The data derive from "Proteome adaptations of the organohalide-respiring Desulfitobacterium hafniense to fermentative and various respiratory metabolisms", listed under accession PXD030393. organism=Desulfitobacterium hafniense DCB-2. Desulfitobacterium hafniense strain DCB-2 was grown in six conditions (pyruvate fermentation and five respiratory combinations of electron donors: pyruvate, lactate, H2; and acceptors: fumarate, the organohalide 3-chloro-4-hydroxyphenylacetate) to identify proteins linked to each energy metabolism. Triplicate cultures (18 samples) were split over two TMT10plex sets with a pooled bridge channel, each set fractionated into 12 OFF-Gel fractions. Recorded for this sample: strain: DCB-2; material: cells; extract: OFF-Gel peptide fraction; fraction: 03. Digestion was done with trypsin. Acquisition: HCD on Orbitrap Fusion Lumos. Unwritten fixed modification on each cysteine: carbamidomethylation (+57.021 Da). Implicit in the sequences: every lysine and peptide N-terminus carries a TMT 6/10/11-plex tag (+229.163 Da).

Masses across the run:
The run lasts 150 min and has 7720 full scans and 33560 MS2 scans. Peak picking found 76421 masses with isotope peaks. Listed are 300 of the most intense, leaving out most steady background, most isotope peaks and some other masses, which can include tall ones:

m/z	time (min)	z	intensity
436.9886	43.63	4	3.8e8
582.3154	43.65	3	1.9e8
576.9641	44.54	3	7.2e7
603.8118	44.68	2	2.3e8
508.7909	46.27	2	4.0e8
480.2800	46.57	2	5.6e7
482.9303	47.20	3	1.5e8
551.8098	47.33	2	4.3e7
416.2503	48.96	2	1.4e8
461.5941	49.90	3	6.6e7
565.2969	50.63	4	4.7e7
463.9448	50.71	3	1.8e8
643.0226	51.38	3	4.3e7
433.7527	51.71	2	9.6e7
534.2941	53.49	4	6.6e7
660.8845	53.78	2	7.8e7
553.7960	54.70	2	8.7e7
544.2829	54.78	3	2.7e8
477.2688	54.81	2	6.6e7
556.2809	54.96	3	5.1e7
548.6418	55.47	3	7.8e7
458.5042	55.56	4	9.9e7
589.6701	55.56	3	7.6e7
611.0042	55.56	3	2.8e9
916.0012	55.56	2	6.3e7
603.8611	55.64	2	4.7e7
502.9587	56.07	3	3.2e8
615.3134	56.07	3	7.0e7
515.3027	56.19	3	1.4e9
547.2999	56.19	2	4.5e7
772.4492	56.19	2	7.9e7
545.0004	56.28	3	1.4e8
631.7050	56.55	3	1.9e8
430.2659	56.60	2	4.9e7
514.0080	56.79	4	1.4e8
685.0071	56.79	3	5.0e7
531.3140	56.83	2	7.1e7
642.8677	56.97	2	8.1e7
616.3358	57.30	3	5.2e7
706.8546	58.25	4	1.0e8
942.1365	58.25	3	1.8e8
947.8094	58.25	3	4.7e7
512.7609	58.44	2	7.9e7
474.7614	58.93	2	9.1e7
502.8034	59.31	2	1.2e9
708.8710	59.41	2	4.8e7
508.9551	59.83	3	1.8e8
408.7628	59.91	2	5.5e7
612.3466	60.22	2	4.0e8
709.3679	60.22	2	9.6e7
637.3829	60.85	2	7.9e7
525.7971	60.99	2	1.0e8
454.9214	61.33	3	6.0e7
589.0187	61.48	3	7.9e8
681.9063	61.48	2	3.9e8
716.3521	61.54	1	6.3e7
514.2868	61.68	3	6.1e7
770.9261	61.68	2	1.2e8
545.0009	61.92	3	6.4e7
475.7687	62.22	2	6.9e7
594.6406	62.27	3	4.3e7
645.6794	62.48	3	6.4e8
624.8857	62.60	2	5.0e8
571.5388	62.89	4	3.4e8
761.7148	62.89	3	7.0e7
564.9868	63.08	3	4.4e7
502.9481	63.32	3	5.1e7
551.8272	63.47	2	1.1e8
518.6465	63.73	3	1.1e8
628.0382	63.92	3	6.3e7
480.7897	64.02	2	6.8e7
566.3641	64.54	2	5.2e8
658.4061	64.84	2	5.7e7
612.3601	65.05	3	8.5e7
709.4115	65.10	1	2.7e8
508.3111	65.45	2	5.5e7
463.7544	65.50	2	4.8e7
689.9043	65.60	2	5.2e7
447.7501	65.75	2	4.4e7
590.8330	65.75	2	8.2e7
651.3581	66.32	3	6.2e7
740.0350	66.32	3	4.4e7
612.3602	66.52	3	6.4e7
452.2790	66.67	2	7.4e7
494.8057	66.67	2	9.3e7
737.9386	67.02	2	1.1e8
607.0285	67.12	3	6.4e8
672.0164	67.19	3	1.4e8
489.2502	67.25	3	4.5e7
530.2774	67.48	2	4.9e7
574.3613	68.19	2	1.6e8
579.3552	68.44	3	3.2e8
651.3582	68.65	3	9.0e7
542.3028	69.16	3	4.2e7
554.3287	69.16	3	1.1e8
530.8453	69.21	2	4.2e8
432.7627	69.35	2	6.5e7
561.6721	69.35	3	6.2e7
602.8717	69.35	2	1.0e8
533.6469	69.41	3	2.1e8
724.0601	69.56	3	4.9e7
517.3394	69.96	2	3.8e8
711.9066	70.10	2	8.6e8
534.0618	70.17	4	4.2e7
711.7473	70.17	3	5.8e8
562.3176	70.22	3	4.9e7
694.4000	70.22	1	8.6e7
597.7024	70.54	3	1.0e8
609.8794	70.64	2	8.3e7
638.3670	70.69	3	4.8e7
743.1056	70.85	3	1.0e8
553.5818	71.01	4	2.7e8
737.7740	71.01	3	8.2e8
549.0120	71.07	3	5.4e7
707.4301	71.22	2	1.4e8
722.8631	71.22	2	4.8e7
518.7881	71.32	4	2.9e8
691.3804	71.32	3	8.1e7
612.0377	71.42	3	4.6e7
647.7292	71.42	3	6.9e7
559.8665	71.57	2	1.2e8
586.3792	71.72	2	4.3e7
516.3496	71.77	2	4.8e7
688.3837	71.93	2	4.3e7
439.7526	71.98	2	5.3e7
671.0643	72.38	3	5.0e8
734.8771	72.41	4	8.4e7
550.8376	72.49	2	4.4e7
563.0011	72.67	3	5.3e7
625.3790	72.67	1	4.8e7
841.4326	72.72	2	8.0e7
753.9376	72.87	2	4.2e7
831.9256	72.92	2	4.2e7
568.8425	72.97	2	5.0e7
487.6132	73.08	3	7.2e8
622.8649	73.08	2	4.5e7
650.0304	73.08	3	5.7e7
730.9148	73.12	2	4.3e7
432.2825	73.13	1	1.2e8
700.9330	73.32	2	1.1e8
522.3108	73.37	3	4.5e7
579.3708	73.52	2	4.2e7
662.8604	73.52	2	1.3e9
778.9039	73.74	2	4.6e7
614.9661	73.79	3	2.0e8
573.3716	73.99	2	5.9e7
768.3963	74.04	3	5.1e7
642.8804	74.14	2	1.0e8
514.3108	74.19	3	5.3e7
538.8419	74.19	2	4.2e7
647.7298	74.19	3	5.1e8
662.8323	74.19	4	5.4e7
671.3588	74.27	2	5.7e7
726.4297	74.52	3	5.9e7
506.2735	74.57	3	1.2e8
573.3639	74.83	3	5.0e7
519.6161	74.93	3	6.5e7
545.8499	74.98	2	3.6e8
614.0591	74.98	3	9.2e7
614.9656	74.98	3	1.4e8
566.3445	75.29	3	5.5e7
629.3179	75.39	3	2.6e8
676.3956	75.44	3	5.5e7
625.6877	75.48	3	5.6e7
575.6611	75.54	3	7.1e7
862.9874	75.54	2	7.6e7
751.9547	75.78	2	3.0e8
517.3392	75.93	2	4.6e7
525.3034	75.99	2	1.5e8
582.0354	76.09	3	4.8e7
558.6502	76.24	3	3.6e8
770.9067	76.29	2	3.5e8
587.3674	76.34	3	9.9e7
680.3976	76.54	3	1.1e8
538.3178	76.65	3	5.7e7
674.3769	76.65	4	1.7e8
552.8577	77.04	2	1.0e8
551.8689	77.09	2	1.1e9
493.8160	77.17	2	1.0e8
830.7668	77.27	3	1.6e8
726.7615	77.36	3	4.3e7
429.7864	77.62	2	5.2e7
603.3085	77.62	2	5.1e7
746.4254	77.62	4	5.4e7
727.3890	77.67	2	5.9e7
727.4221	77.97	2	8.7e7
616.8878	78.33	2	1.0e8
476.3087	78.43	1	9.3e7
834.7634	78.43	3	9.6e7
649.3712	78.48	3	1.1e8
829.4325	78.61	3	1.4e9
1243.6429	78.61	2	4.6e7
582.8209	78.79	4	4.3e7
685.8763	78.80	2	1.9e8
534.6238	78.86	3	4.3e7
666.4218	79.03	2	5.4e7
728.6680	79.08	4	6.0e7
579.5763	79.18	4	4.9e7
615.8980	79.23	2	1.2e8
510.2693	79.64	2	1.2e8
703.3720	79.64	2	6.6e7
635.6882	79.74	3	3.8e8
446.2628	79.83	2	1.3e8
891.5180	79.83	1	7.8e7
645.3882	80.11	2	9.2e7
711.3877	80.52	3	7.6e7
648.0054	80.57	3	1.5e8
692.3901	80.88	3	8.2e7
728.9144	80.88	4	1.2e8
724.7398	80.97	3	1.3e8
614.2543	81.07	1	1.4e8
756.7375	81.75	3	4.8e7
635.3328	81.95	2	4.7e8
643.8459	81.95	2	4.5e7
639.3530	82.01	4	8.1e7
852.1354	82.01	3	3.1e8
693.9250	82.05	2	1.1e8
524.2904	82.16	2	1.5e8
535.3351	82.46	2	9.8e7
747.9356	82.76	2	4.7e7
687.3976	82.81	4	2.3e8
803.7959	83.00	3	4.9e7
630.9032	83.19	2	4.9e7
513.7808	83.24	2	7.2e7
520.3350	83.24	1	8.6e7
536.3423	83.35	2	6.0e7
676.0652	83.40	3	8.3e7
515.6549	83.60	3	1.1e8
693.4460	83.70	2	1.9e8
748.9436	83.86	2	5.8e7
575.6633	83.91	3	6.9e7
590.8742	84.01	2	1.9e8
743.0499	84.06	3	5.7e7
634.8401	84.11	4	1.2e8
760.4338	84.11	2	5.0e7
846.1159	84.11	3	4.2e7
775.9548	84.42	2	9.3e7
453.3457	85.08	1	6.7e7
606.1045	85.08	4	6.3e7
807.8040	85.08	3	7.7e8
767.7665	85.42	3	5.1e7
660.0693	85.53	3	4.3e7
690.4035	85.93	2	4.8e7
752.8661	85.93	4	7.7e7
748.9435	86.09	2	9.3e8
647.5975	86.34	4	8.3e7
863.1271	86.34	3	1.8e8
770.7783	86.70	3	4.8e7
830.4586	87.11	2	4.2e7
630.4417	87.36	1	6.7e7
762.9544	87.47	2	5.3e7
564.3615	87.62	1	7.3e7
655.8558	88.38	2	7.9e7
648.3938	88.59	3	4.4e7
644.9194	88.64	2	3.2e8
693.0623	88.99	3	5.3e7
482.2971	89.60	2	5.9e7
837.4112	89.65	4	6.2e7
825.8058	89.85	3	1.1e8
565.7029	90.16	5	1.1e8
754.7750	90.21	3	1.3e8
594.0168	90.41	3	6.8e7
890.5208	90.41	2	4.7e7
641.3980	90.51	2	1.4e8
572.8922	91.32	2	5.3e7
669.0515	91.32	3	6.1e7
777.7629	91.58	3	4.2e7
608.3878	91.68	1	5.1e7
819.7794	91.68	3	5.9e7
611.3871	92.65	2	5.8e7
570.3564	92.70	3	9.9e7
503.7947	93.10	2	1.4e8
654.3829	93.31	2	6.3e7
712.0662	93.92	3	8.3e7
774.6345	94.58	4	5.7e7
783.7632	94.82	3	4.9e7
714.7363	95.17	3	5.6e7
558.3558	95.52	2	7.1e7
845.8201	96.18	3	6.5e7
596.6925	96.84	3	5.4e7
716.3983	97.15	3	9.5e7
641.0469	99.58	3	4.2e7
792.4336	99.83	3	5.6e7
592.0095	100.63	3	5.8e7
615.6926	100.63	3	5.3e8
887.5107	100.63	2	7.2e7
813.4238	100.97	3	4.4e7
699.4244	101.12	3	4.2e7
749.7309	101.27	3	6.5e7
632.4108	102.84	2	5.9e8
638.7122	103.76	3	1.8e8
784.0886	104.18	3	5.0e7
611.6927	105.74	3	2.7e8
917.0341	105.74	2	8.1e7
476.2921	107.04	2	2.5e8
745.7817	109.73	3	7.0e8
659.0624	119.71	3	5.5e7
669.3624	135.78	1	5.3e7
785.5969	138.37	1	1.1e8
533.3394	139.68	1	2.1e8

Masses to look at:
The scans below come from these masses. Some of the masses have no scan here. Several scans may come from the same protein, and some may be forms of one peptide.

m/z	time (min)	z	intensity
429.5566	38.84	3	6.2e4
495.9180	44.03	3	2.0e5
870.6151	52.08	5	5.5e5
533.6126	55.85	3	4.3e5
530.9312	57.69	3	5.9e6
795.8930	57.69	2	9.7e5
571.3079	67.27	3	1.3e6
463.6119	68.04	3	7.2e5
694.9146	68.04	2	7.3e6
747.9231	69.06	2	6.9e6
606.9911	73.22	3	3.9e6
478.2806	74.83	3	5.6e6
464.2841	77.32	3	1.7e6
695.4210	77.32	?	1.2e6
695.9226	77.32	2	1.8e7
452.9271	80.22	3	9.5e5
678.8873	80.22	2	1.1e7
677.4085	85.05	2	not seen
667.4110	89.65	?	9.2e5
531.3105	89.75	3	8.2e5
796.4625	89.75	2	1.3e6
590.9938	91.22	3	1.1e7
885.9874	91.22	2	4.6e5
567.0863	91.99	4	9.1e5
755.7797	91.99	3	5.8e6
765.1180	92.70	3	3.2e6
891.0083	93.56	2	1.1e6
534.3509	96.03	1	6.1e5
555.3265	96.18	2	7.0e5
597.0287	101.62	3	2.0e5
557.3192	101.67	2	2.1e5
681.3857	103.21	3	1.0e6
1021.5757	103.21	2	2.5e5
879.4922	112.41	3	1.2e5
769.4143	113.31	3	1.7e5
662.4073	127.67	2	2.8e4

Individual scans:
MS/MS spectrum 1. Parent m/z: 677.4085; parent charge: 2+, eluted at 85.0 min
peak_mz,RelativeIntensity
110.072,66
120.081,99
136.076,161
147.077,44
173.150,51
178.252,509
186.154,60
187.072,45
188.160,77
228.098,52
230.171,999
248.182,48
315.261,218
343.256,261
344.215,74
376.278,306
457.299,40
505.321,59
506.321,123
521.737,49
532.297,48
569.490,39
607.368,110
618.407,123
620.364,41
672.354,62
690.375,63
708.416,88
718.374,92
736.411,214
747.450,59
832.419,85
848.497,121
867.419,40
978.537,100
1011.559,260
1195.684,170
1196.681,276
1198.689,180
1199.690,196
Likeliest peptide: IYTELEK [near certain]
Ions assigned:
- intact tag, 230.171
- y1, 376.278
- b1, 343.256
- y6, 1011.559
- a1, 315.261
- b4, 736.411
- imm Y, 136.076
- b2, 506.321
- y3, 618.407
- y5, 848.497
- b3, 607.368
- b6, 978.537
- a4, 708.416
- y2, 505.321
- y4, 747.450

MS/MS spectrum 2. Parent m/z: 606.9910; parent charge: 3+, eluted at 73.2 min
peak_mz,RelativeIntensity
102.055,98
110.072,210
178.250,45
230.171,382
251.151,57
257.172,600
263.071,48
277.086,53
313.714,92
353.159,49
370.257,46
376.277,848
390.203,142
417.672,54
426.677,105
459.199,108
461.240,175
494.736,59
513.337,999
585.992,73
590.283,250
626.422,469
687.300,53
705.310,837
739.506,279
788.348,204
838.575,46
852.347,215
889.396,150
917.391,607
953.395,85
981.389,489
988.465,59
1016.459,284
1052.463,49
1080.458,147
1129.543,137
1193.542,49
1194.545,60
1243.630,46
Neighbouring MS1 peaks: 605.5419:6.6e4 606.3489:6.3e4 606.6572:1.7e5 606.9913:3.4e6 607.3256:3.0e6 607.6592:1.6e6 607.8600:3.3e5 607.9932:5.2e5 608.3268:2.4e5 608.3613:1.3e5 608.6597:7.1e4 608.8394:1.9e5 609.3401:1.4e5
Likeliest peptide: CAEDM[Oxidation]EVLLHK [near certain]
Ions assigned:
- y2, 513.337
- y1, 376.277
- b4, 705.310
- b6-CH4SO, 917.391
- y2^2, 257.172
- b6, 981.389
- y3, 626.422
- intact tag, 230.171
- b7-CH4SO, 1016.459
- y4, 739.506
- b3, 590.283
- b5, 852.347
- imm H, 110.072
- b5-CH4SO, 788.348
- b2, 461.240
- b7, 1080.458
- b1, 390.203
- b8-CH4SO, 1129.543
- imm E, 102.055
- y3^2, 313.714
- a6, 953.395
- b8 M+1, 1194.545
- int(LH), 251.151
- int(M[Oxidation]E), 277.086
- b4-H2O, 687.300
- b8, 1193.542
- a7, 1052.463
- int(DM[Oxidation]), 263.071
- y5, 838.575
- y4^2, 370.257

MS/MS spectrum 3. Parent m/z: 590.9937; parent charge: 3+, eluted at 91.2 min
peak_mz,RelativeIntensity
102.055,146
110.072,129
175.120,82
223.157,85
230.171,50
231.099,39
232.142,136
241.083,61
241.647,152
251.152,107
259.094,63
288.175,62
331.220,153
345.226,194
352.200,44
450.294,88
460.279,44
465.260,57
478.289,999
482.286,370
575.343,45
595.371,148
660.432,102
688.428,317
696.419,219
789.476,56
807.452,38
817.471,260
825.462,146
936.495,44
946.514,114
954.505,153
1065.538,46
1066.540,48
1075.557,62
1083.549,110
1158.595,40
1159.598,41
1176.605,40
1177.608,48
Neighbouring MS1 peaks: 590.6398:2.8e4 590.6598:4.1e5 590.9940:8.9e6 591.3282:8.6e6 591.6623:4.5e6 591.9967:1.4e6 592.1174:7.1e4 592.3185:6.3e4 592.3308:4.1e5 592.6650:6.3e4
Likeliest peptide: TFPLEEETIHIGR [near certain]
Ions assigned:
- b2, 478.289
- y4, 482.286
- b4, 688.428
- b5, 817.471
- y6, 696.419
- y3, 345.226
- y8, 954.505
- b1, 331.220
- y4^2, 241.647
- y5, 595.371
- y7, 825.462
- imm E, 102.055
- y2, 232.142
- imm H, 110.072
- b6, 946.514
- y9, 1083.549
- int(IH), 251.152
- a4, 660.432
- a2, 450.294
- int(IH-CO), 223.157
- y1, 175.120
- int(EE), 259.094
- b7, 1075.557
- int(EE-H2O), 241.083
- y4-NH3, 465.260
- a5, 789.476
- intact tag, 230.171
- y9-H2O M+1, 1066.540
- b8 M+1, 1177.608
- y9-H2O, 1065.538
- b3, 575.343
- y8-H2O, 936.495
- int(TIH), 352.200
- b2-H2O, 460.279
- b8-H2O M+1, 1159.598
- b8, 1176.605
- b8-H2O, 1158.595
- int(ET), 231.099
- y7-H2O, 807.452

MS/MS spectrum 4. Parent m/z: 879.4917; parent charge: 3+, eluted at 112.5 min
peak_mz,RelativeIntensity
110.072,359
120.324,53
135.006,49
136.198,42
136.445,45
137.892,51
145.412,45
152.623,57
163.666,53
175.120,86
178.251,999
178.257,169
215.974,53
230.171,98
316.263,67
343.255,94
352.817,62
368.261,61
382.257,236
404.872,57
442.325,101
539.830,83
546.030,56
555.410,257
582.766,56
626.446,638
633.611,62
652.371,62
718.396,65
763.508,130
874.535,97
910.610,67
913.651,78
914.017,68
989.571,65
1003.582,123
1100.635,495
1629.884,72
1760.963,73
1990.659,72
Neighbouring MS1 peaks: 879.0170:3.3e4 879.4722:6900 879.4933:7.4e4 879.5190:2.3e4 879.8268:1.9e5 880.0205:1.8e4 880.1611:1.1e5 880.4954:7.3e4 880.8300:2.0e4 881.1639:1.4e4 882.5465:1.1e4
Likeliest peptide: IVLAHLSDENNTPETALSTILR [near certain]
Ions assigned:
- b4, 626.446
- y10, 1100.635
- imm H, 110.072
- b3, 555.410
- b5^2, 382.257
- b5, 763.508
- y9, 1003.582
- b2, 442.325
- intact tag, 230.171
- y8, 874.535
- b1, 343.255
- y1, 175.120
- b8^2, 539.830
- b11^2, 718.396
- b10-H2O^2, 652.371

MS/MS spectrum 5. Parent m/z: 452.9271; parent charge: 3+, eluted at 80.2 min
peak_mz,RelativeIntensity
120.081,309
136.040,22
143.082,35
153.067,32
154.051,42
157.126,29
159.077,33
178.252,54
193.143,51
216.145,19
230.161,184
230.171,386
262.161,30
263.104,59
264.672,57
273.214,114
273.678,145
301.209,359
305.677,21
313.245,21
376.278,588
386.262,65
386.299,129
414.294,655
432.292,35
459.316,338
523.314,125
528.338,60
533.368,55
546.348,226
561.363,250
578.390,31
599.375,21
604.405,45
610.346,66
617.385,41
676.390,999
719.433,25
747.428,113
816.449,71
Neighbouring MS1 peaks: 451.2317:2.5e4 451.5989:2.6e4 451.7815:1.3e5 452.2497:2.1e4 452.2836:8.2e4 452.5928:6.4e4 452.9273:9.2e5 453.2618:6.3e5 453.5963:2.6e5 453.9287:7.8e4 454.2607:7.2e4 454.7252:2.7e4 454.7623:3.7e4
Likeliest peptide: AIFDASM[Oxidation]K [near certain]
Ions assigned:
- b4, 676.390
- b2, 414.294
- y1, 376.278
- intact tag, 230.171
- b1, 301.209
- y2-CH4SO, 459.316
- imm F, 120.081
- b3, 561.363
- y3-CH4SO, 546.348
- y2-CH4SO^2, 230.161
- y3-CH4SO^2, 273.678
- a2, 386.299
- y2, 523.314
- a1, 273.214
- b5, 747.428
- b6-H2O, 816.449
- y3, 610.346
- int(FD), 263.104
- a3, 533.368
- y4-CH4SO, 617.385
- int(AS), 159.077
- y2^2, 262.161
- a5, 719.433
- y3^2, 305.677

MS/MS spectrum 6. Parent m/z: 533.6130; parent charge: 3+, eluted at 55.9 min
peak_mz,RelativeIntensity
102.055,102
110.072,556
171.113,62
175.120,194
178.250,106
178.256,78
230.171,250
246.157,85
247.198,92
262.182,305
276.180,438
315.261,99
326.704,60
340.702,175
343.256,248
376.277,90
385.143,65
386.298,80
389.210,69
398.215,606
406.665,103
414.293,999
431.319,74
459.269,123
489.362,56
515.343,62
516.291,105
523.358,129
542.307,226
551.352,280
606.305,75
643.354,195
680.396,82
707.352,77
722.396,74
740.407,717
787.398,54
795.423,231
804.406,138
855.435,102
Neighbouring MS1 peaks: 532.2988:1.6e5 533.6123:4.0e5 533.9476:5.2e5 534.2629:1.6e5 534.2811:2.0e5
Likeliest peptide: LAHEDPTM[Oxidation]NVAR [near certain]
Ions assigned:
- b2, 414.293
- y7-CH4SO, 740.407
- b5^2, 398.215
- imm H, 110.072
- b3^2, 276.180
- b3, 551.352
- intact tag, 230.171
- b1, 343.256
- b5, 795.423
- y5-CH4SO, 542.307
- y6-CH4SO, 643.354
- y1, 175.120
- b4^2, 340.702
- y7, 804.406
- a3, 523.358
- y4, 459.269
- y8-CH4SO, 855.435
- imm E, 102.055
- a1, 315.261
- y2, 246.157
- b4, 680.396
- a2, 386.298
- y6, 707.352
- y5, 606.305
- b5-H2O^2, 389.210
- int(VA), 171.113

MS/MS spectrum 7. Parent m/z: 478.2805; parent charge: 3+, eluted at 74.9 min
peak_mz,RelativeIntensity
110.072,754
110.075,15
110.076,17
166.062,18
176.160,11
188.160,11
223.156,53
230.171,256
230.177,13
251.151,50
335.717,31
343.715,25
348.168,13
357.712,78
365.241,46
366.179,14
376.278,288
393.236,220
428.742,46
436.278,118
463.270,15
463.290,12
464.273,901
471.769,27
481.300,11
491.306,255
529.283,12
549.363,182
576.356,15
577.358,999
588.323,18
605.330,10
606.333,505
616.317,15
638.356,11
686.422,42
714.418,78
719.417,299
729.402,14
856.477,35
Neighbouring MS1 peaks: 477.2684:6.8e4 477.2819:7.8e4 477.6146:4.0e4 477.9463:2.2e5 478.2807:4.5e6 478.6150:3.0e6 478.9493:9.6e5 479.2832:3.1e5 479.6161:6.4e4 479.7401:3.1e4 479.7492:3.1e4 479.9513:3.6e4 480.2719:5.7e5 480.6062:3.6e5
Likeliest peptide: YAIHLDDK [near certain]
Ions assigned:
- b3, 577.358
- b2, 464.273
- imm H, 110.072
- y3, 606.333
- y4, 719.417
- y1, 376.278
- intact tag, 230.171
- y2, 491.306
- b1, 393.236
- a3, 549.363
- a2, 436.278
- b4^2, 357.712
- b4, 714.418
- int(IH-CO), 223.156
- int(IH), 251.151
- a1, 365.241
- y5^2, 428.742
- a4, 686.422
- y5, 856.477
- b6^2, 471.769
- y3-H2O, 588.323
- int(HLD), 366.179
- b7^2, 529.283

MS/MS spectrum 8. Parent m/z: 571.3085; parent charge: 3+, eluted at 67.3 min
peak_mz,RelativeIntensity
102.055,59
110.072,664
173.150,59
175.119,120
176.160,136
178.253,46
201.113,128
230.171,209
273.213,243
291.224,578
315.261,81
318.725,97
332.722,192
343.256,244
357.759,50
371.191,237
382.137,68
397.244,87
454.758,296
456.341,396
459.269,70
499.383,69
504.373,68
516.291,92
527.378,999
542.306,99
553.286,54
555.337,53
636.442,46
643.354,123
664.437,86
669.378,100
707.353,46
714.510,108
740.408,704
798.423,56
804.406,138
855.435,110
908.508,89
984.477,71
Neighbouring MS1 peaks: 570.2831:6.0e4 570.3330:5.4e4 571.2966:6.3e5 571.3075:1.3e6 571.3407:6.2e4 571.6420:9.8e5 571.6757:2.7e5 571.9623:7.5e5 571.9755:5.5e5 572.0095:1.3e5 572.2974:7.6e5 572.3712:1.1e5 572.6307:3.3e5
Compared with scan 6, the neutral mass is about 113.09 Da heavier. Recurring here: that scan's b1, y1, y4, y6 and y7. Moved by the same mass, divided by the ion's charge: that scan's b2 to 527.378 (b3 here), b3 to 664.437 (b4 here), b3^2 to 332.722 (b4^2 here), b4^2 to 397.244 (b5^2 here), b5 to 908.508 (b6 here).
Likeliest peptide: LLAHEDPTM[Oxidation]NVAR [near certain]
Ions assigned:
- b3, 527.378
- y7-CH4SO, 740.408
- imm H, 110.072
- b2, 456.341
- b6^2, 454.758
- b1, 343.256
- intact tag, 230.171
- b4^2, 332.722
- y7, 804.406
- y6-CH4SO, 643.354
- y1, 175.119
- y8-CH4SO, 855.435
- y5-CH4SO, 542.306
- b6, 908.508
- b5^2, 397.244
- b4, 664.437
- a1, 315.261
- y9-CH4SO, 984.477
- y4, 459.269
- a3, 499.383
- int(HED), 382.137
- imm E, 102.055
- a4, 636.442
- y6, 707.353

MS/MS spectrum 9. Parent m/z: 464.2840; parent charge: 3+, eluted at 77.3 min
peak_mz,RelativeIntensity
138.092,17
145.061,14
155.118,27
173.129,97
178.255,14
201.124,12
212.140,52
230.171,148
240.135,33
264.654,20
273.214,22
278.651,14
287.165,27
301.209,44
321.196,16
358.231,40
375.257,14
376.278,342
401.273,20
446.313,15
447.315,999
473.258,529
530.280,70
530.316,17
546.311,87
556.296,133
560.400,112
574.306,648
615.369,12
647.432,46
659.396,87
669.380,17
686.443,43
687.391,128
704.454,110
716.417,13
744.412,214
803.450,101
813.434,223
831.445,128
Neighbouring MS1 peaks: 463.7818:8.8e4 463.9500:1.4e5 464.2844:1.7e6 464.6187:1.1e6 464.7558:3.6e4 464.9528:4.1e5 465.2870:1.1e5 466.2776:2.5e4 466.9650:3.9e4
Likeliest peptide: AGDTLGSIAK [near certain]
Ions assigned:
- y2, 447.315
- b4, 574.306
- b3, 473.258
- y1, 376.278
- b7-H2O, 813.434
- b6, 744.412
- intact tag, 230.171
- b4-H2O, 556.296
- b7, 831.445
- b5, 687.391
- y3, 560.400
- y5, 704.454
- a7, 803.450
- int(SI-CO), 173.129
- a4, 546.311
- a5, 659.396
- y4, 647.432
- b1, 301.209
- y5-H2O, 686.443
- b2, 358.231
- a1, 273.214
- b5-H2O, 669.380
- int(GS), 145.061
- a6, 716.417
- int(SI), 201.124

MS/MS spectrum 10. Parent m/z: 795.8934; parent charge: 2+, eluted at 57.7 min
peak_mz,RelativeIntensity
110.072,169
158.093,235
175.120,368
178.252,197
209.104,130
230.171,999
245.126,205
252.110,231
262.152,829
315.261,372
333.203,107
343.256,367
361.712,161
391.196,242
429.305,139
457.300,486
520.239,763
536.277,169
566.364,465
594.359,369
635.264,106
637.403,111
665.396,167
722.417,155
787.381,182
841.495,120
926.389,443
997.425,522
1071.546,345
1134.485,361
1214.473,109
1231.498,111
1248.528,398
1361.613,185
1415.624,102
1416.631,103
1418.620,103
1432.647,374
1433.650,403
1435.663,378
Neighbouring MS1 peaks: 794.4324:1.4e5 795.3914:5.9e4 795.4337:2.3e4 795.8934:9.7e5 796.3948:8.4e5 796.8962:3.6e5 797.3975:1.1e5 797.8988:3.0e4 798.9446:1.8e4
Likeliest peptide: LNHAGFSDEESR [near certain]
Ions assigned:
- intact tag, 230.171
- y2, 262.152
- y4, 520.239
- y9, 997.425
- b2, 457.300
- a3, 566.364
- y8, 926.389
- y11, 1248.528
- a1, 315.261
- b3, 594.359
- y1, 175.120
- b1, 343.256
- y10, 1134.485
- b8, 1071.546
- y3, 391.196
- y1-NH3, 158.093
- int(NH), 252.110
- y2-NH3, 245.126
- precursor-NH3^2, 787.381
- b8^2, 536.277
- imm H, 110.072
- b4, 665.396
- b5, 722.417
- a2, 429.305
- int(HA), 209.104
- y11-NH3, 1231.498
- a4, 637.403
- y5, 635.264

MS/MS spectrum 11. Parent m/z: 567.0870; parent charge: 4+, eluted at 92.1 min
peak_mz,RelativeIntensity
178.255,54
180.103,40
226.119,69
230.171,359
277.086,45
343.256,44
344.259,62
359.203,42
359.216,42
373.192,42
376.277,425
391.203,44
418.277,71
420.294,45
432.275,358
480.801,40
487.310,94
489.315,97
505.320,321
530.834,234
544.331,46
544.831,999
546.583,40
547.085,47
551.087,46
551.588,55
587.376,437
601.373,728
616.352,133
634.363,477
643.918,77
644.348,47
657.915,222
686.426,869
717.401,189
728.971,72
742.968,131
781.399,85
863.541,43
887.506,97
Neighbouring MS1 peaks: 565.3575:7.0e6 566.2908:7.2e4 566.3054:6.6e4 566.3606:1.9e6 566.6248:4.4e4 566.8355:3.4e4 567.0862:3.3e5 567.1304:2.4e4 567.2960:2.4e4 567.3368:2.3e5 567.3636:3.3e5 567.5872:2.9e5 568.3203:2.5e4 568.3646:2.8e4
Likeliest peptide: EFKPQIIGLM[Oxidation]EEK [near certain]
Ions assigned:
- b5^2, 544.831
- b8^2, 686.426
- b6^2, 601.373
- y3, 634.363
- y1, 376.277
- intact tag, 230.171
- b3^2, 432.275
- y2, 505.320
- b7^2, 657.915
- y4-CH4SO, 717.401
- y3-H2O, 616.352
- b9^2, 742.968
- y6-CH4SO, 887.506
- y2-H2O, 487.310
- y4, 781.399
- int(PQ), 226.119
- precursor-CH4SO^4, 551.087
- int(M[Oxidation]E), 277.086
- y4^2, 391.203
- b3, 863.541
- b1, 359.216
- y4-CH4SO^2, 359.203
- b4^2, 480.801

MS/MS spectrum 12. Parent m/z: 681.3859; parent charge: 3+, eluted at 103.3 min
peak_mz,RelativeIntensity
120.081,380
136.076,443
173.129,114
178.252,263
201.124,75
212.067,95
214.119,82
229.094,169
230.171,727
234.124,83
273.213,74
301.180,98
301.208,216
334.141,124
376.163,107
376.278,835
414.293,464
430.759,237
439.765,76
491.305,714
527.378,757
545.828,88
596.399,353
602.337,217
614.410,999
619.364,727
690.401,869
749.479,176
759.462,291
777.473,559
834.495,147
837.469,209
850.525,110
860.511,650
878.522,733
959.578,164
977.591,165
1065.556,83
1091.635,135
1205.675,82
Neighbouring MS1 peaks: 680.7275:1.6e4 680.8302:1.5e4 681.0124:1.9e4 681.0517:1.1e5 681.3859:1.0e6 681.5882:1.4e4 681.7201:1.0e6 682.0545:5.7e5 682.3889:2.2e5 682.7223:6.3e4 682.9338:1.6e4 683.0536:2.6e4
Likeliest peptide: ALLSYTVNNFAQDK [near certain]
Ions assigned:
- b4, 614.410
- y4, 690.401
- y1, 376.278
- b3, 527.378
- b6, 878.522
- intact tag, 230.171
- y3, 619.364
- y2, 491.305
- b6-H2O, 860.511
- b5, 777.473
- b2, 414.293
- imm Y, 136.076
- imm F, 120.081
- b4-H2O, 596.399
- b5-H2O, 759.462
- y3-NH3, 602.337
- b1, 301.208
- y5, 837.469
- a5, 749.479
- int(NN), 229.094
- b7, 977.591
- b7-H2O, 959.578
- b8, 1091.635
- int(LS-CO), 173.129
- a6, 850.525
- int(NNF), 376.163
- y3-H2O^2, 301.180
- y7, 1065.556
- int(VN), 214.119
- b9, 1205.675
- int(LS), 201.124
- a1, 273.213

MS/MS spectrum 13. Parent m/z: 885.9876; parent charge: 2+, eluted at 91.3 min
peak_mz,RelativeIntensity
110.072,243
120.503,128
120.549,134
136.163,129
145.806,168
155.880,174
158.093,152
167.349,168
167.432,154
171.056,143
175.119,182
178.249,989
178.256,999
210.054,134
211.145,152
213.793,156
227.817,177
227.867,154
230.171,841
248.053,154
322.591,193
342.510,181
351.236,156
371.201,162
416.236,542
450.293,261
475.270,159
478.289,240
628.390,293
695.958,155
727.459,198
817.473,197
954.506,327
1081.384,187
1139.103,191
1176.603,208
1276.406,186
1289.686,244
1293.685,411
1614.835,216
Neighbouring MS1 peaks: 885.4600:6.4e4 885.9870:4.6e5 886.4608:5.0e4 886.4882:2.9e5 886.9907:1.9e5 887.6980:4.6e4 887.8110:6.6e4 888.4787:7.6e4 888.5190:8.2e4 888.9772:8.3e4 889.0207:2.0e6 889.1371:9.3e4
Same neutral mass as scan 3, at another charge and at about the same time. The peaks in common include scan 3's b2, b5, b8, y1 and y8.
Likeliest peptide: TFPLEEETIHIGR [very likely]
Ions assigned:
- intact tag, 230.171
- y11, 1293.685
- y8, 954.506
- a2, 450.293
- b9, 1289.686
- imm H, 110.072
- b2, 478.289
- b8, 1176.603
- b5, 817.473
- y1, 175.119
- y1-NH3, 158.093

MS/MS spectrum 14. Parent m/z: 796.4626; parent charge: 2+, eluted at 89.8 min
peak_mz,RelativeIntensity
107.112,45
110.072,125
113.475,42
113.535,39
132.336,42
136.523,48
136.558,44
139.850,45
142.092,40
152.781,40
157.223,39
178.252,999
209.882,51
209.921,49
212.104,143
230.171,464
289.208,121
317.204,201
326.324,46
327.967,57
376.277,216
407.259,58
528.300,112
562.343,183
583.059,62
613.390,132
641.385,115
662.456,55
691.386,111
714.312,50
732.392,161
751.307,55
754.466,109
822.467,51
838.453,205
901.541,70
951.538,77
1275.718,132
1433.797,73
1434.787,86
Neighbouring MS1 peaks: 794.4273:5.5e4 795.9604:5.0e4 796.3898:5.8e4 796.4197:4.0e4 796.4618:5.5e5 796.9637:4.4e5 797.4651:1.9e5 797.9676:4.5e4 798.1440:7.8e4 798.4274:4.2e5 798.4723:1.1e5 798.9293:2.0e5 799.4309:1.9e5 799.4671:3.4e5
Likeliest peptide: SPNLIFEGQ[Deamidated]K [near certain]
Ions assigned:
- intact tag, 230.171
- y1, 376.277
- y5, 838.453
- b1, 317.204
- y3, 562.343
- a4, 613.390
- y9, 1275.718
- a1, 289.208
- b4, 641.385
- b3, 528.300
- y4, 691.386
- b5, 754.466
- y6, 951.538
- b6, 901.541

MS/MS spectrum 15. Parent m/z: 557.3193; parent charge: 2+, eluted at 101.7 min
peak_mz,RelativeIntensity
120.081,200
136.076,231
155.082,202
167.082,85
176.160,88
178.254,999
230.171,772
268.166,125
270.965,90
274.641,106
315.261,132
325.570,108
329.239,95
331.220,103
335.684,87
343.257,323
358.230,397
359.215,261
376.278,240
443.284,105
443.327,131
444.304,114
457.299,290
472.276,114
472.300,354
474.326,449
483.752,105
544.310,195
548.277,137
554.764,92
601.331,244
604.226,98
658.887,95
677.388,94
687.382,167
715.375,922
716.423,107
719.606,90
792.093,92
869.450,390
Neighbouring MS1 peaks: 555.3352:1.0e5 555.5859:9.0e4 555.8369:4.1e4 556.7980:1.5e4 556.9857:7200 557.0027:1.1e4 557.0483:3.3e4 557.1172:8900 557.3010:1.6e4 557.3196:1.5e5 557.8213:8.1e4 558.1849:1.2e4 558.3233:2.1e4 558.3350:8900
Likeliest peptide: QWGNPGLI [very likely]
Ions assigned:
- b4, 715.375
- intact tag, 230.171
- b1, 358.230
- b6, 869.450
- b3, 601.331
- b2, 544.310
- a4, 687.382
- int(PGL), 268.166

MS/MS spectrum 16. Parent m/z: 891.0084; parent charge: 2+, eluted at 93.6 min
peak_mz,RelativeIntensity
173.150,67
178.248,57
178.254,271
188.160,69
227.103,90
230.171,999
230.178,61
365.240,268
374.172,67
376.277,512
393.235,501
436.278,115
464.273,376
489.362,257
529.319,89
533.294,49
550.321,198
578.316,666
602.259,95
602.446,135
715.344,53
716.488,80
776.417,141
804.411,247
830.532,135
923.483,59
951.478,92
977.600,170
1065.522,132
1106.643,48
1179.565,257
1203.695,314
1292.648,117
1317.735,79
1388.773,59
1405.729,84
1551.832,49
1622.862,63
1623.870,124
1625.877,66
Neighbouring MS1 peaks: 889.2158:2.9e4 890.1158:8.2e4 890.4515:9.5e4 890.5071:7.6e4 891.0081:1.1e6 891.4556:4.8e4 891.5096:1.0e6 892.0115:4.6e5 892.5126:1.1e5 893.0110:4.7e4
Likeliest peptide: YANPEFNNLIK [near certain]
Ions assigned:
- intact tag, 230.171
- b3, 578.316
- y1, 376.277
- b1, 393.235
- b2, 464.273
- y8, 1203.695
- a1, 365.240
- y2, 489.362
- b8, 1179.565
- b5, 804.411
- a3, 550.321
- y6, 977.600
- a5, 776.417
- y5, 830.532
- y3, 602.446
- b7, 1065.522
- b9, 1292.648
- a2, 436.278
- int(PEFNN), 602.259
- b6, 951.478
- int(PE), 227.103
- b10, 1405.729
- y4, 716.488
- y9, 1317.735
- int(PEF), 374.172
- a6, 923.483
- y10, 1388.773
- int(PEFNNL), 715.344
- y7, 1106.643

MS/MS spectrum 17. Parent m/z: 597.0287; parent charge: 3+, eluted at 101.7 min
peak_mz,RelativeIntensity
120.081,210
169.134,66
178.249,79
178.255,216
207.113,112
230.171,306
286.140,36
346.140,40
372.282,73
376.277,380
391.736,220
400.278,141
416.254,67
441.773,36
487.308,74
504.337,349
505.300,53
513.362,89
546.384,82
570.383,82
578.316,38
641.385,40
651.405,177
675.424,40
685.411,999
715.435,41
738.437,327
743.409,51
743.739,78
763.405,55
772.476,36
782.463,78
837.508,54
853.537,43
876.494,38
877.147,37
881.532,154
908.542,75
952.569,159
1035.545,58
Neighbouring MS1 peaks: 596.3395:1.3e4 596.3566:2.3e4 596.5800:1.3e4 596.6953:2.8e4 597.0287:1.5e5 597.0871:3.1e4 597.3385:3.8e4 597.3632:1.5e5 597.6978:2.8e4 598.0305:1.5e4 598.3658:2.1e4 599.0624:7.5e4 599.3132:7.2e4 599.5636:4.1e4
Likeliest peptide: GIIGDPVAVSFQK [near certain]
Ions assigned:
- b5, 685.411
- y1, 376.277
- y2, 504.337
- y4, 738.437
- intact tag, 230.171
- imm F, 120.081
- y3, 651.405
- b8, 952.569
- b7, 881.532
- b2, 400.278
- b3, 513.362
- b4, 570.383
- b6, 782.463
- y6, 908.542
- y2-NH3, 487.308
- a2, 372.282
- y5, 837.508
- a7, 853.537
- int(IGD), 286.140
Probable co-eluting peptide: LM[Oxidation]CLIAAPEGIK [z=3] - y3 546.384, y4 675.424, b4 763.405, y5 772.476, b5 876.494

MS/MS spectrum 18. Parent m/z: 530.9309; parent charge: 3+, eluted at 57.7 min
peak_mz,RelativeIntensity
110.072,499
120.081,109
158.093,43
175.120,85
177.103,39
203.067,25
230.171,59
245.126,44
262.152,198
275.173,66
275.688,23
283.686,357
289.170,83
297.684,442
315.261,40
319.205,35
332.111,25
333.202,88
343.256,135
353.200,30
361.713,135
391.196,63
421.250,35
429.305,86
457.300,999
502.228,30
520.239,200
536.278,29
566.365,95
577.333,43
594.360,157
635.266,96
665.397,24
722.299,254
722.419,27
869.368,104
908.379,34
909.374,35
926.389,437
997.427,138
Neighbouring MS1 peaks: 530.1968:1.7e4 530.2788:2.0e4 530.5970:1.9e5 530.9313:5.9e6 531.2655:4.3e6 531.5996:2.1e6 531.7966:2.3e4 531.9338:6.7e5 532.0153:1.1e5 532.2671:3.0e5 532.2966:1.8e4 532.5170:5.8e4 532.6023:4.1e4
Same neutral mass as scan 10, in a different charge state and at about the same time. The peaks in common include scan 10's b8^2, y1, y2, y3, y4, y5, y8 and y9.
Likeliest peptide: LNHAGFSDEESR [near certain]
Ions assigned:
- b2, 457.300
- imm H, 110.072
- b3^2, 297.684
- y8, 926.389
- y6, 722.299
- y4, 520.239
- y2, 262.152
- b3, 594.360
- y9, 997.427
- b1, 343.256
- b5^2, 361.713
- imm F, 120.081
- y7, 869.368
- y5, 635.266
- a3, 566.365
- b4^2, 333.202
- a2, 429.305
- y1, 175.120
- b3-NH3^2, 289.170
- y3, 391.196
- intact tag, 230.171
- y2-NH3, 245.126
- y1-NH3, 158.093
- b3-NH3, 577.333
- a1, 315.261
- y8-H2O M+1, 909.374
- y8-H2O, 908.379
- y4-H2O, 502.228
- b5-NH3^2, 353.200
- b8^2, 536.278
- b5, 722.419
- int(SDE), 332.111
- int(SD), 203.067
- b4, 665.397

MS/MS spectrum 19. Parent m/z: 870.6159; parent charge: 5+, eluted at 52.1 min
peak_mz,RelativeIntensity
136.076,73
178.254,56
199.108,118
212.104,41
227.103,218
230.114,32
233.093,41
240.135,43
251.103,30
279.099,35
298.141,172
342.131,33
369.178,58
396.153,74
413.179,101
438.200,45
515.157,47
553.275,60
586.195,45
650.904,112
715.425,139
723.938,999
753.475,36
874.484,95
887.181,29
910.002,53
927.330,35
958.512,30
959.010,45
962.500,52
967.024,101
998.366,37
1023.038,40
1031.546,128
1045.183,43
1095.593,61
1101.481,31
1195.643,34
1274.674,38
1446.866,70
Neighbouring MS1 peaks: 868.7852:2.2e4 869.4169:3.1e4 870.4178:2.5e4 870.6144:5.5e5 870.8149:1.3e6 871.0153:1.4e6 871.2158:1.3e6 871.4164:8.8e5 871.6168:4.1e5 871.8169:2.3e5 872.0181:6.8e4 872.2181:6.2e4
Likeliest peptide: no confident match

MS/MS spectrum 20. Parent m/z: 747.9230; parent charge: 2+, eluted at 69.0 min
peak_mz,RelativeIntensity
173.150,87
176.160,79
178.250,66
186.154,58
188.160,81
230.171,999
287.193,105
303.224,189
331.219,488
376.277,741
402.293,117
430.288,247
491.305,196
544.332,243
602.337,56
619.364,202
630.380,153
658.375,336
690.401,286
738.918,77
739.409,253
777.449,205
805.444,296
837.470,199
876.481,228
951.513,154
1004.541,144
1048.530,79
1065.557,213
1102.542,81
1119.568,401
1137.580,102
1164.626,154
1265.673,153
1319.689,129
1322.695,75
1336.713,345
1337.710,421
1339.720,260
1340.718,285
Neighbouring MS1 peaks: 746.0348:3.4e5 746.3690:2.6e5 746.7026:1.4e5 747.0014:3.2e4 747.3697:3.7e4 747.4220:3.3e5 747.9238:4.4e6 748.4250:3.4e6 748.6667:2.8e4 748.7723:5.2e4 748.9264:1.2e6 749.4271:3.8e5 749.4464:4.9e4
Relative to scan 12, the neutral mass is about 547.30 Da lighter. Recurring here: scan 12's y1, y2, y3, y4, y5 and y7. Moved by the same mass: that scan's b6 to 331.219 (b1 here), b7 to 430.288 (b2 here), b8 to 544.332 (b3 here), b9 to 658.375 (b4 here).
Likeliest peptide: TVNNFAQDK [near certain]
Ions assigned:
- intact tag, 230.171
- y1, 376.277
- b1, 331.219
- b8, 1119.568
- b4, 658.375
- b5, 805.444
- y4, 690.401
- precursor-NH3^2, 739.409
- b2, 430.288
- b3, 544.332
- b6, 876.481
- y7, 1065.557
- a5, 777.449
- y3, 619.364
- y5, 837.470
- y2, 491.305
- a1, 303.224
- y6, 951.513
- y8, 1164.626
- a4, 630.380
- b7, 1004.541
- a2, 402.293
- b8-NH3, 1102.542
- y7-NH3, 1048.530
- precursor-H2O^2, 738.918
- y3-NH3, 602.337

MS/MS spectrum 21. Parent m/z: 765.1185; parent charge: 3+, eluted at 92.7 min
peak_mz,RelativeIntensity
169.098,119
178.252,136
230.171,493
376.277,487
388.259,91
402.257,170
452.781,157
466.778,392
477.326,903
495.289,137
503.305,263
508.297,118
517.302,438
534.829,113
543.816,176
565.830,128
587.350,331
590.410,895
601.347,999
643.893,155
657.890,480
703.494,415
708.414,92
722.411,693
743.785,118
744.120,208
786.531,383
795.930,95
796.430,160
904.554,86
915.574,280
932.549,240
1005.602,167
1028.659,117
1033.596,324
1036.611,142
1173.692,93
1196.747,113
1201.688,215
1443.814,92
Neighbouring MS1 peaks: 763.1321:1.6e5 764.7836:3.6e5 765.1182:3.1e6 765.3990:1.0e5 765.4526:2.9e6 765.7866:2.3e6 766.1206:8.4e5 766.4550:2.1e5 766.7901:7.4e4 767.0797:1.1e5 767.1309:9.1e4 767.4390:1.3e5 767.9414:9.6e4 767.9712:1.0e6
Likeliest peptide: SKEETPALEM[Oxidation]ILTK [near certain]
Ions assigned:
- b7^2, 601.347
- y2, 477.326
- y3, 590.410
- b9^2, 722.411
- intact tag, 230.171
- y1, 376.277
- b8^2, 657.890
- b5^2, 517.302
- y4, 703.494
- b4^2, 466.778
- y5-CH4SO, 786.531
- b5, 1033.596
- y6-CH4SO, 915.574
- b4, 932.549
- b7, 1201.688
- precursor-CH4SO^3 M+1, 744.120
- b3^2, 402.257
- a5, 1005.602
- b10^2 M+1, 796.430
- b6^2, 565.830
- int(PA), 169.098
- b5-H2O^2, 508.297
- precursor-CH4SO^3, 743.785
- y7-CH4SO, 1028.659
- y9-CH4SO, 1196.747
- b10^2, 795.930
- a7, 1173.692
- b9, 1443.814
- a4, 904.554

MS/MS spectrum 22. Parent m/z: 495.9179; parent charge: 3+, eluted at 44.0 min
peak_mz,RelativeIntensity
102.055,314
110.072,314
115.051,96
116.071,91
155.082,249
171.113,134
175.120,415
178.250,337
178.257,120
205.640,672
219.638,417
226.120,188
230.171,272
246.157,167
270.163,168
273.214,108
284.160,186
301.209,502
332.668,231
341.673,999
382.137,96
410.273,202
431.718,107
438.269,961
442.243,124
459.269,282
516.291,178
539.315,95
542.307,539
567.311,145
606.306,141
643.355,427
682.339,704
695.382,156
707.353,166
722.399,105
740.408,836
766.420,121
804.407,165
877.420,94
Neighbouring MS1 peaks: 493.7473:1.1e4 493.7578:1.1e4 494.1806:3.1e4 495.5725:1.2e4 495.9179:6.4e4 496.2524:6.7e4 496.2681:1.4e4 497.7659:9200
Relative to scan 6, this peptide measures about 113.09 Da lighter. Shared peaks include that scan's y1, y2, y4, y5, y6 and y7. Moved by the same mass, divided by the ion's charge: that scan's b2 to 301.209 (b1 here), b3 to 438.269 (b2 here), b3^2 to 219.638 (b2^2 here), b4 to 567.311 (b3 here), b4^2 to 284.160 (b3^2 here).
Likeliest peptide: AHEDPTM[Oxidation]NVAR [near certain]
Ions assigned:
- b4^2, 341.673
- b2, 438.269
- y7-CH4SO, 740.408
- b4, 682.339
- y5-CH4SO, 542.307
- b1, 301.209
- y6-CH4SO, 643.355
- b2^2, 219.638
- y1, 175.120
- imm H, 110.072
- imm E, 102.055
- y4, 459.269
- intact tag, 230.171
- b4-H2O^2, 332.668
- a2, 410.273
- b3^2, 284.160
- y2, 246.157
- y6, 707.353
- y7, 804.407
- b3, 567.311
- y5, 606.306
- int(VA), 171.113
- y4-NH3, 442.243
- a1, 273.214
- b6-H2O^2, 431.718
- int(HED), 382.137
- a3, 539.315

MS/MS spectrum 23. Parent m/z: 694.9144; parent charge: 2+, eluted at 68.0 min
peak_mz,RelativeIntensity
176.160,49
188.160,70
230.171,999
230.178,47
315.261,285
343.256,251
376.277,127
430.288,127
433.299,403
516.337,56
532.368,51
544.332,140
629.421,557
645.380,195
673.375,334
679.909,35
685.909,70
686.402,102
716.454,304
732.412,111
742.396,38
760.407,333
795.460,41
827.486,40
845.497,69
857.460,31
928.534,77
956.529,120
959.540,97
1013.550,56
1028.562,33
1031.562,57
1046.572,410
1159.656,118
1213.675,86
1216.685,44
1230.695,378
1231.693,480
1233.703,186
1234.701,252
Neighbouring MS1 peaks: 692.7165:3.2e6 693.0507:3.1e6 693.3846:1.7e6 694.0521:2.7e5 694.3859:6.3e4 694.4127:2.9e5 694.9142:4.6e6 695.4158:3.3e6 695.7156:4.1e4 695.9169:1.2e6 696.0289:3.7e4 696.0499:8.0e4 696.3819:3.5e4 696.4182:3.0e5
Likeliest peptide: ISNESPVGK [near certain]
Ions assigned:
- intact tag, 230.171
- y4, 629.421
- y8, 1046.572
- y2, 433.299
- b4, 673.375
- b5, 760.407
- y5, 716.454
- a1, 315.261
- b1, 343.256
- a4, 645.380
- b3, 544.332
- y1, 376.277
- b2, 430.288
- b7, 956.529
- a5, 732.412
- precursor-NH3^2, 686.402
- y7, 959.540
- a7, 928.534
- precursor-H2O^2, 685.909
- y6, 845.497
- a3, 516.337
- b8, 1013.550
- y3, 532.368
- y6-H2O, 827.486
- b5-H2O, 742.396
- y8-H2O, 1028.562
- b6, 857.460

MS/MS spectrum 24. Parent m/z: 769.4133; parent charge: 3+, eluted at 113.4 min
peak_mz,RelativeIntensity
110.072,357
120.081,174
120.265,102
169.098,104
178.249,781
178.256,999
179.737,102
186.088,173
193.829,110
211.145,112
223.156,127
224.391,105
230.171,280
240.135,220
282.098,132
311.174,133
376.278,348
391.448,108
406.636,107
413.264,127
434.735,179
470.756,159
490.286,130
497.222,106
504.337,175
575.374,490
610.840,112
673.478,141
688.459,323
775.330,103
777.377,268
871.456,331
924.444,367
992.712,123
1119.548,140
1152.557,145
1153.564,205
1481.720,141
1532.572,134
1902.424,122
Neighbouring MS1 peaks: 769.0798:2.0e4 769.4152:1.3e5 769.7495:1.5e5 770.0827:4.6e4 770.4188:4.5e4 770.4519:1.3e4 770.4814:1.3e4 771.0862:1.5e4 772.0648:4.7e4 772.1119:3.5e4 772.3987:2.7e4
Likeliest peptide: ENW[Trp->Kynurenin]NFVETVEHLAQK [very likely]
Ions assigned:
- y3, 575.374
- b5, 924.444
- imm H, 110.072
- y1, 376.278
- y4, 688.459
- intact tag, 230.171
- b4, 777.377
- b7 M+1, 1153.564
- y2, 504.337
- imm F, 120.081
- b7, 1152.557
- b10, 1481.720
- y5^2, 413.264

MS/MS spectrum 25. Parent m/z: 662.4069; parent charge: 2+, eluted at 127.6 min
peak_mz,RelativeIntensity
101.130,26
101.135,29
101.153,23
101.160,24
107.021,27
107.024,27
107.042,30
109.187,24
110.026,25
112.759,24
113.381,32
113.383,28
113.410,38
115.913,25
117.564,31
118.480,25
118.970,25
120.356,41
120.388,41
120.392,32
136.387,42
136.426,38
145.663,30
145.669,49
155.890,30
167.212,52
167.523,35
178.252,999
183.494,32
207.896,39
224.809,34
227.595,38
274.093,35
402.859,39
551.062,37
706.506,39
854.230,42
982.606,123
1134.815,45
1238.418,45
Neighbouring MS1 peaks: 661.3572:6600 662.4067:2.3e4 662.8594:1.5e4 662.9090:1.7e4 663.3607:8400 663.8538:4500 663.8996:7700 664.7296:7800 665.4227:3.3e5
Likeliest peptide: unknown

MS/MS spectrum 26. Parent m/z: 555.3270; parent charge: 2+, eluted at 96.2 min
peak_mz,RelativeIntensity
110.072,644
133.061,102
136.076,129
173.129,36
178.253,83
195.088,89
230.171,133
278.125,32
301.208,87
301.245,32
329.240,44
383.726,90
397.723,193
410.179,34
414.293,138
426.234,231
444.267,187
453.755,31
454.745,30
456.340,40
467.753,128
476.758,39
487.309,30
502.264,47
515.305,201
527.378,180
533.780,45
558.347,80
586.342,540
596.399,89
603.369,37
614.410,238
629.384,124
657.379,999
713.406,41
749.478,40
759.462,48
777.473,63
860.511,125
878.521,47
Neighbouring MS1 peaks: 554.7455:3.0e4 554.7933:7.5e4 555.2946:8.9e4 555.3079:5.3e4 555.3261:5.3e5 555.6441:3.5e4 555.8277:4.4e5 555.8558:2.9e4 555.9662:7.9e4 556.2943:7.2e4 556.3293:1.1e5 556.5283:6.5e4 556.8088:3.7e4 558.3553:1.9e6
Against scan 12, the neutral mass is about 932.50 Da lighter. Recurring here: that scan's b1, b2, b3, b4, b5 and b6. Moved by the same mass: scan 12's y7 to 133.061 (y1 here).
Likeliest peptide: ALLSYTVN [near certain]
Ions assigned:
- b4, 614.410
- b3, 527.378
- b2, 414.293
- intact tag, 230.171
- imm Y, 136.076
- b6-H2O, 860.511
- y1, 133.061
- b4-H2O, 596.399
- b1, 301.208
- b5, 777.473
- b5-H2O, 759.462
- b6, 878.521
- a5, 749.478

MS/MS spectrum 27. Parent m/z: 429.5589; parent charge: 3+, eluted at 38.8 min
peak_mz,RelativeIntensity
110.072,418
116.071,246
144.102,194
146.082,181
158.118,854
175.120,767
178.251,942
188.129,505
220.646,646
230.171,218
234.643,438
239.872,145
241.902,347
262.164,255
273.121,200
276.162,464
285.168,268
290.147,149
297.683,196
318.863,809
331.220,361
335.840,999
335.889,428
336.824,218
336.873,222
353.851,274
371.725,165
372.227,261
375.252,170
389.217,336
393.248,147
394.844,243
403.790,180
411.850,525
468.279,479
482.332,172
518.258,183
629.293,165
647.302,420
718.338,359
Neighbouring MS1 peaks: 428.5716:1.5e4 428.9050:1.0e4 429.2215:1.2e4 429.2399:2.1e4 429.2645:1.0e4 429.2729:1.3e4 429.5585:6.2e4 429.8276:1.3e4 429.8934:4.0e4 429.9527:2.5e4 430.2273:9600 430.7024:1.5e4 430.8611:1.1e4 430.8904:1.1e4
Likeliest peptide: THTAEEVDR [near certain]
Ions assigned:
- y1, 175.120
- b2, 468.279
- b3-H2O^2, 276.162
- b2^2, 234.643
- y5, 647.302
- imm H, 110.072
- b1, 331.220
- y6, 718.338
- y3, 389.217
- b3^2, 285.168
- intact tag, 230.171
- y2-NH3, 273.121
- y4, 518.258
- y5-H2O, 629.293
- y2, 290.147

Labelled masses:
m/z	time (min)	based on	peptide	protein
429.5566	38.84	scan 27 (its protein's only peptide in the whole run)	THTAEEVDR	L-carnitine dehydratase/bile acid-inducible protein F (B8FZK4) (rests on one peptide)
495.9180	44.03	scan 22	AHEDPTM[Oxidation]NVAR	4-phytase (B8G1Z7)
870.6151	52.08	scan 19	unknown	-
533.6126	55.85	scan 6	LAHEDPTM[Oxidation]NVAR	4-phytase (B8G1Z7)
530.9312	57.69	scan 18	LNHAGFSDEESR	Activator of Hsp90 ATPase 1 family protein (B8FYJ2)
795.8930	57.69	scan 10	LNHAGFSDEESR	Activator of Hsp90 ATPase 1 family protein (B8FYJ2)
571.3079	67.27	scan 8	LLAHEDPTM[Oxidation]NVAR	4-phytase (B8G1Z7)
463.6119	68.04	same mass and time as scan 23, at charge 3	ISNESPVGK	greA
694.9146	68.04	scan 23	ISNESPVGK	greA
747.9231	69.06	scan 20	TVNNFAQDK	Peptidoglycan-binding LysM (B8FSU3)
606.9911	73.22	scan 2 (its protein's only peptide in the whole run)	CAEDM[Oxidation]EVLLHK	Protein tyrosine phosphatase (B8FZ72) (rests on one peptide)
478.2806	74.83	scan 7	YAIHLDDK	Peptidoglycan-binding LysM (B8FSU3)
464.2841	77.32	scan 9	AGDTLGSIAK	Peptidoglycan-binding LysM (B8FSU3)
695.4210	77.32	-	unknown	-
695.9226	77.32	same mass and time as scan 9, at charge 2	AGDTLGSIAK	Peptidoglycan-binding LysM (B8FSU3)
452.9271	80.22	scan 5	AIFDASM[Oxidation]K	Peptidoglycan-binding LysM (B8FSU3)
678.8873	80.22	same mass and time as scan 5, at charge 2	AIFDASM[Oxidation]K	Peptidoglycan-binding LysM (B8FSU3)
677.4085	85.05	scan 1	IYTELEK	4-phytase (B8G1Z7)
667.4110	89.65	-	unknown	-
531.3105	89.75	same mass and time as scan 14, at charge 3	SPNLIFEGQ[Deamidated]K	Peptidoglycan-binding LysM (B8FSU3)
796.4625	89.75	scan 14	SPNLIFEGQ[Deamidated]K	Peptidoglycan-binding LysM (B8FSU3)
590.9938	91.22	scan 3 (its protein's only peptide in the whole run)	TFPLEEETIHIGR	FHA domain containing protein (B8FS77) (rests on one peptide)
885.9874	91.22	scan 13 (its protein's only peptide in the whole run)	TFPLEEETIHIGR	FHA domain containing protein (B8FS77) (rests on one peptide)
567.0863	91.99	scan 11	EFKPQIIGLM[Oxidation]EEK	dxr
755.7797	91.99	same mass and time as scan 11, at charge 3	EFKPQIIGLM[Oxidation]EEK	dxr
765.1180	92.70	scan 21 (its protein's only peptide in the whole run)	SKEETPALEM[Oxidation]ILTK	Uncharacterized protein (B8G1K1) (rests on one peptide)
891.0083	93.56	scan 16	YANPEFNNLIK	4-phytase (B8G1Z7)
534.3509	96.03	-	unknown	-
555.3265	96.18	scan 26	ALLSYTVN	Peptidoglycan-binding LysM (B8FSU3)
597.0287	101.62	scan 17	GIIGDPVAVSFQK	AAA+ ATPase domain-containing protein (B8G2F2)
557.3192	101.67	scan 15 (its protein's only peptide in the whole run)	QWGNPGLI	Putative tRNA (cytidine(34)-2'-O)-methyltransferase (B8FTJ9) (rests on one peptide)
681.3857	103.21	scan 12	ALLSYTVNNFAQDK	Peptidoglycan-binding LysM (B8FSU3)
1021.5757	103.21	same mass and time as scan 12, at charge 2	ALLSYTVNNFAQDK	Peptidoglycan-binding LysM (B8FSU3)
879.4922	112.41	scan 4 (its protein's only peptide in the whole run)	IVLAHLSDENNTPETALSTILR	Beta-lactamase domain protein (B8G0H4) (rests on one peptide)
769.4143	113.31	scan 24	ENW[Trp->Kynurenin]NFVETVEHLAQK	dnaG
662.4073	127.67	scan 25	unknown	-

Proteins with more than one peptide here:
- Scans 1, 6, 8, 16 and 22: 5 peptides of 4-phytase (Dhaf_0453, B8G1Z7). These scans cover residues 440-463 and 477-483 of its 526 residues.
- Scans 5, 7, 9, 12, 14, 20 and 26: 7 peptides of Peptidoglycan-binding LysM (Dhaf_2273, B8FSU3). These scans cover residues 29-36, 210-217, 221-234, 501-510 and 532-541 of its 546 residues.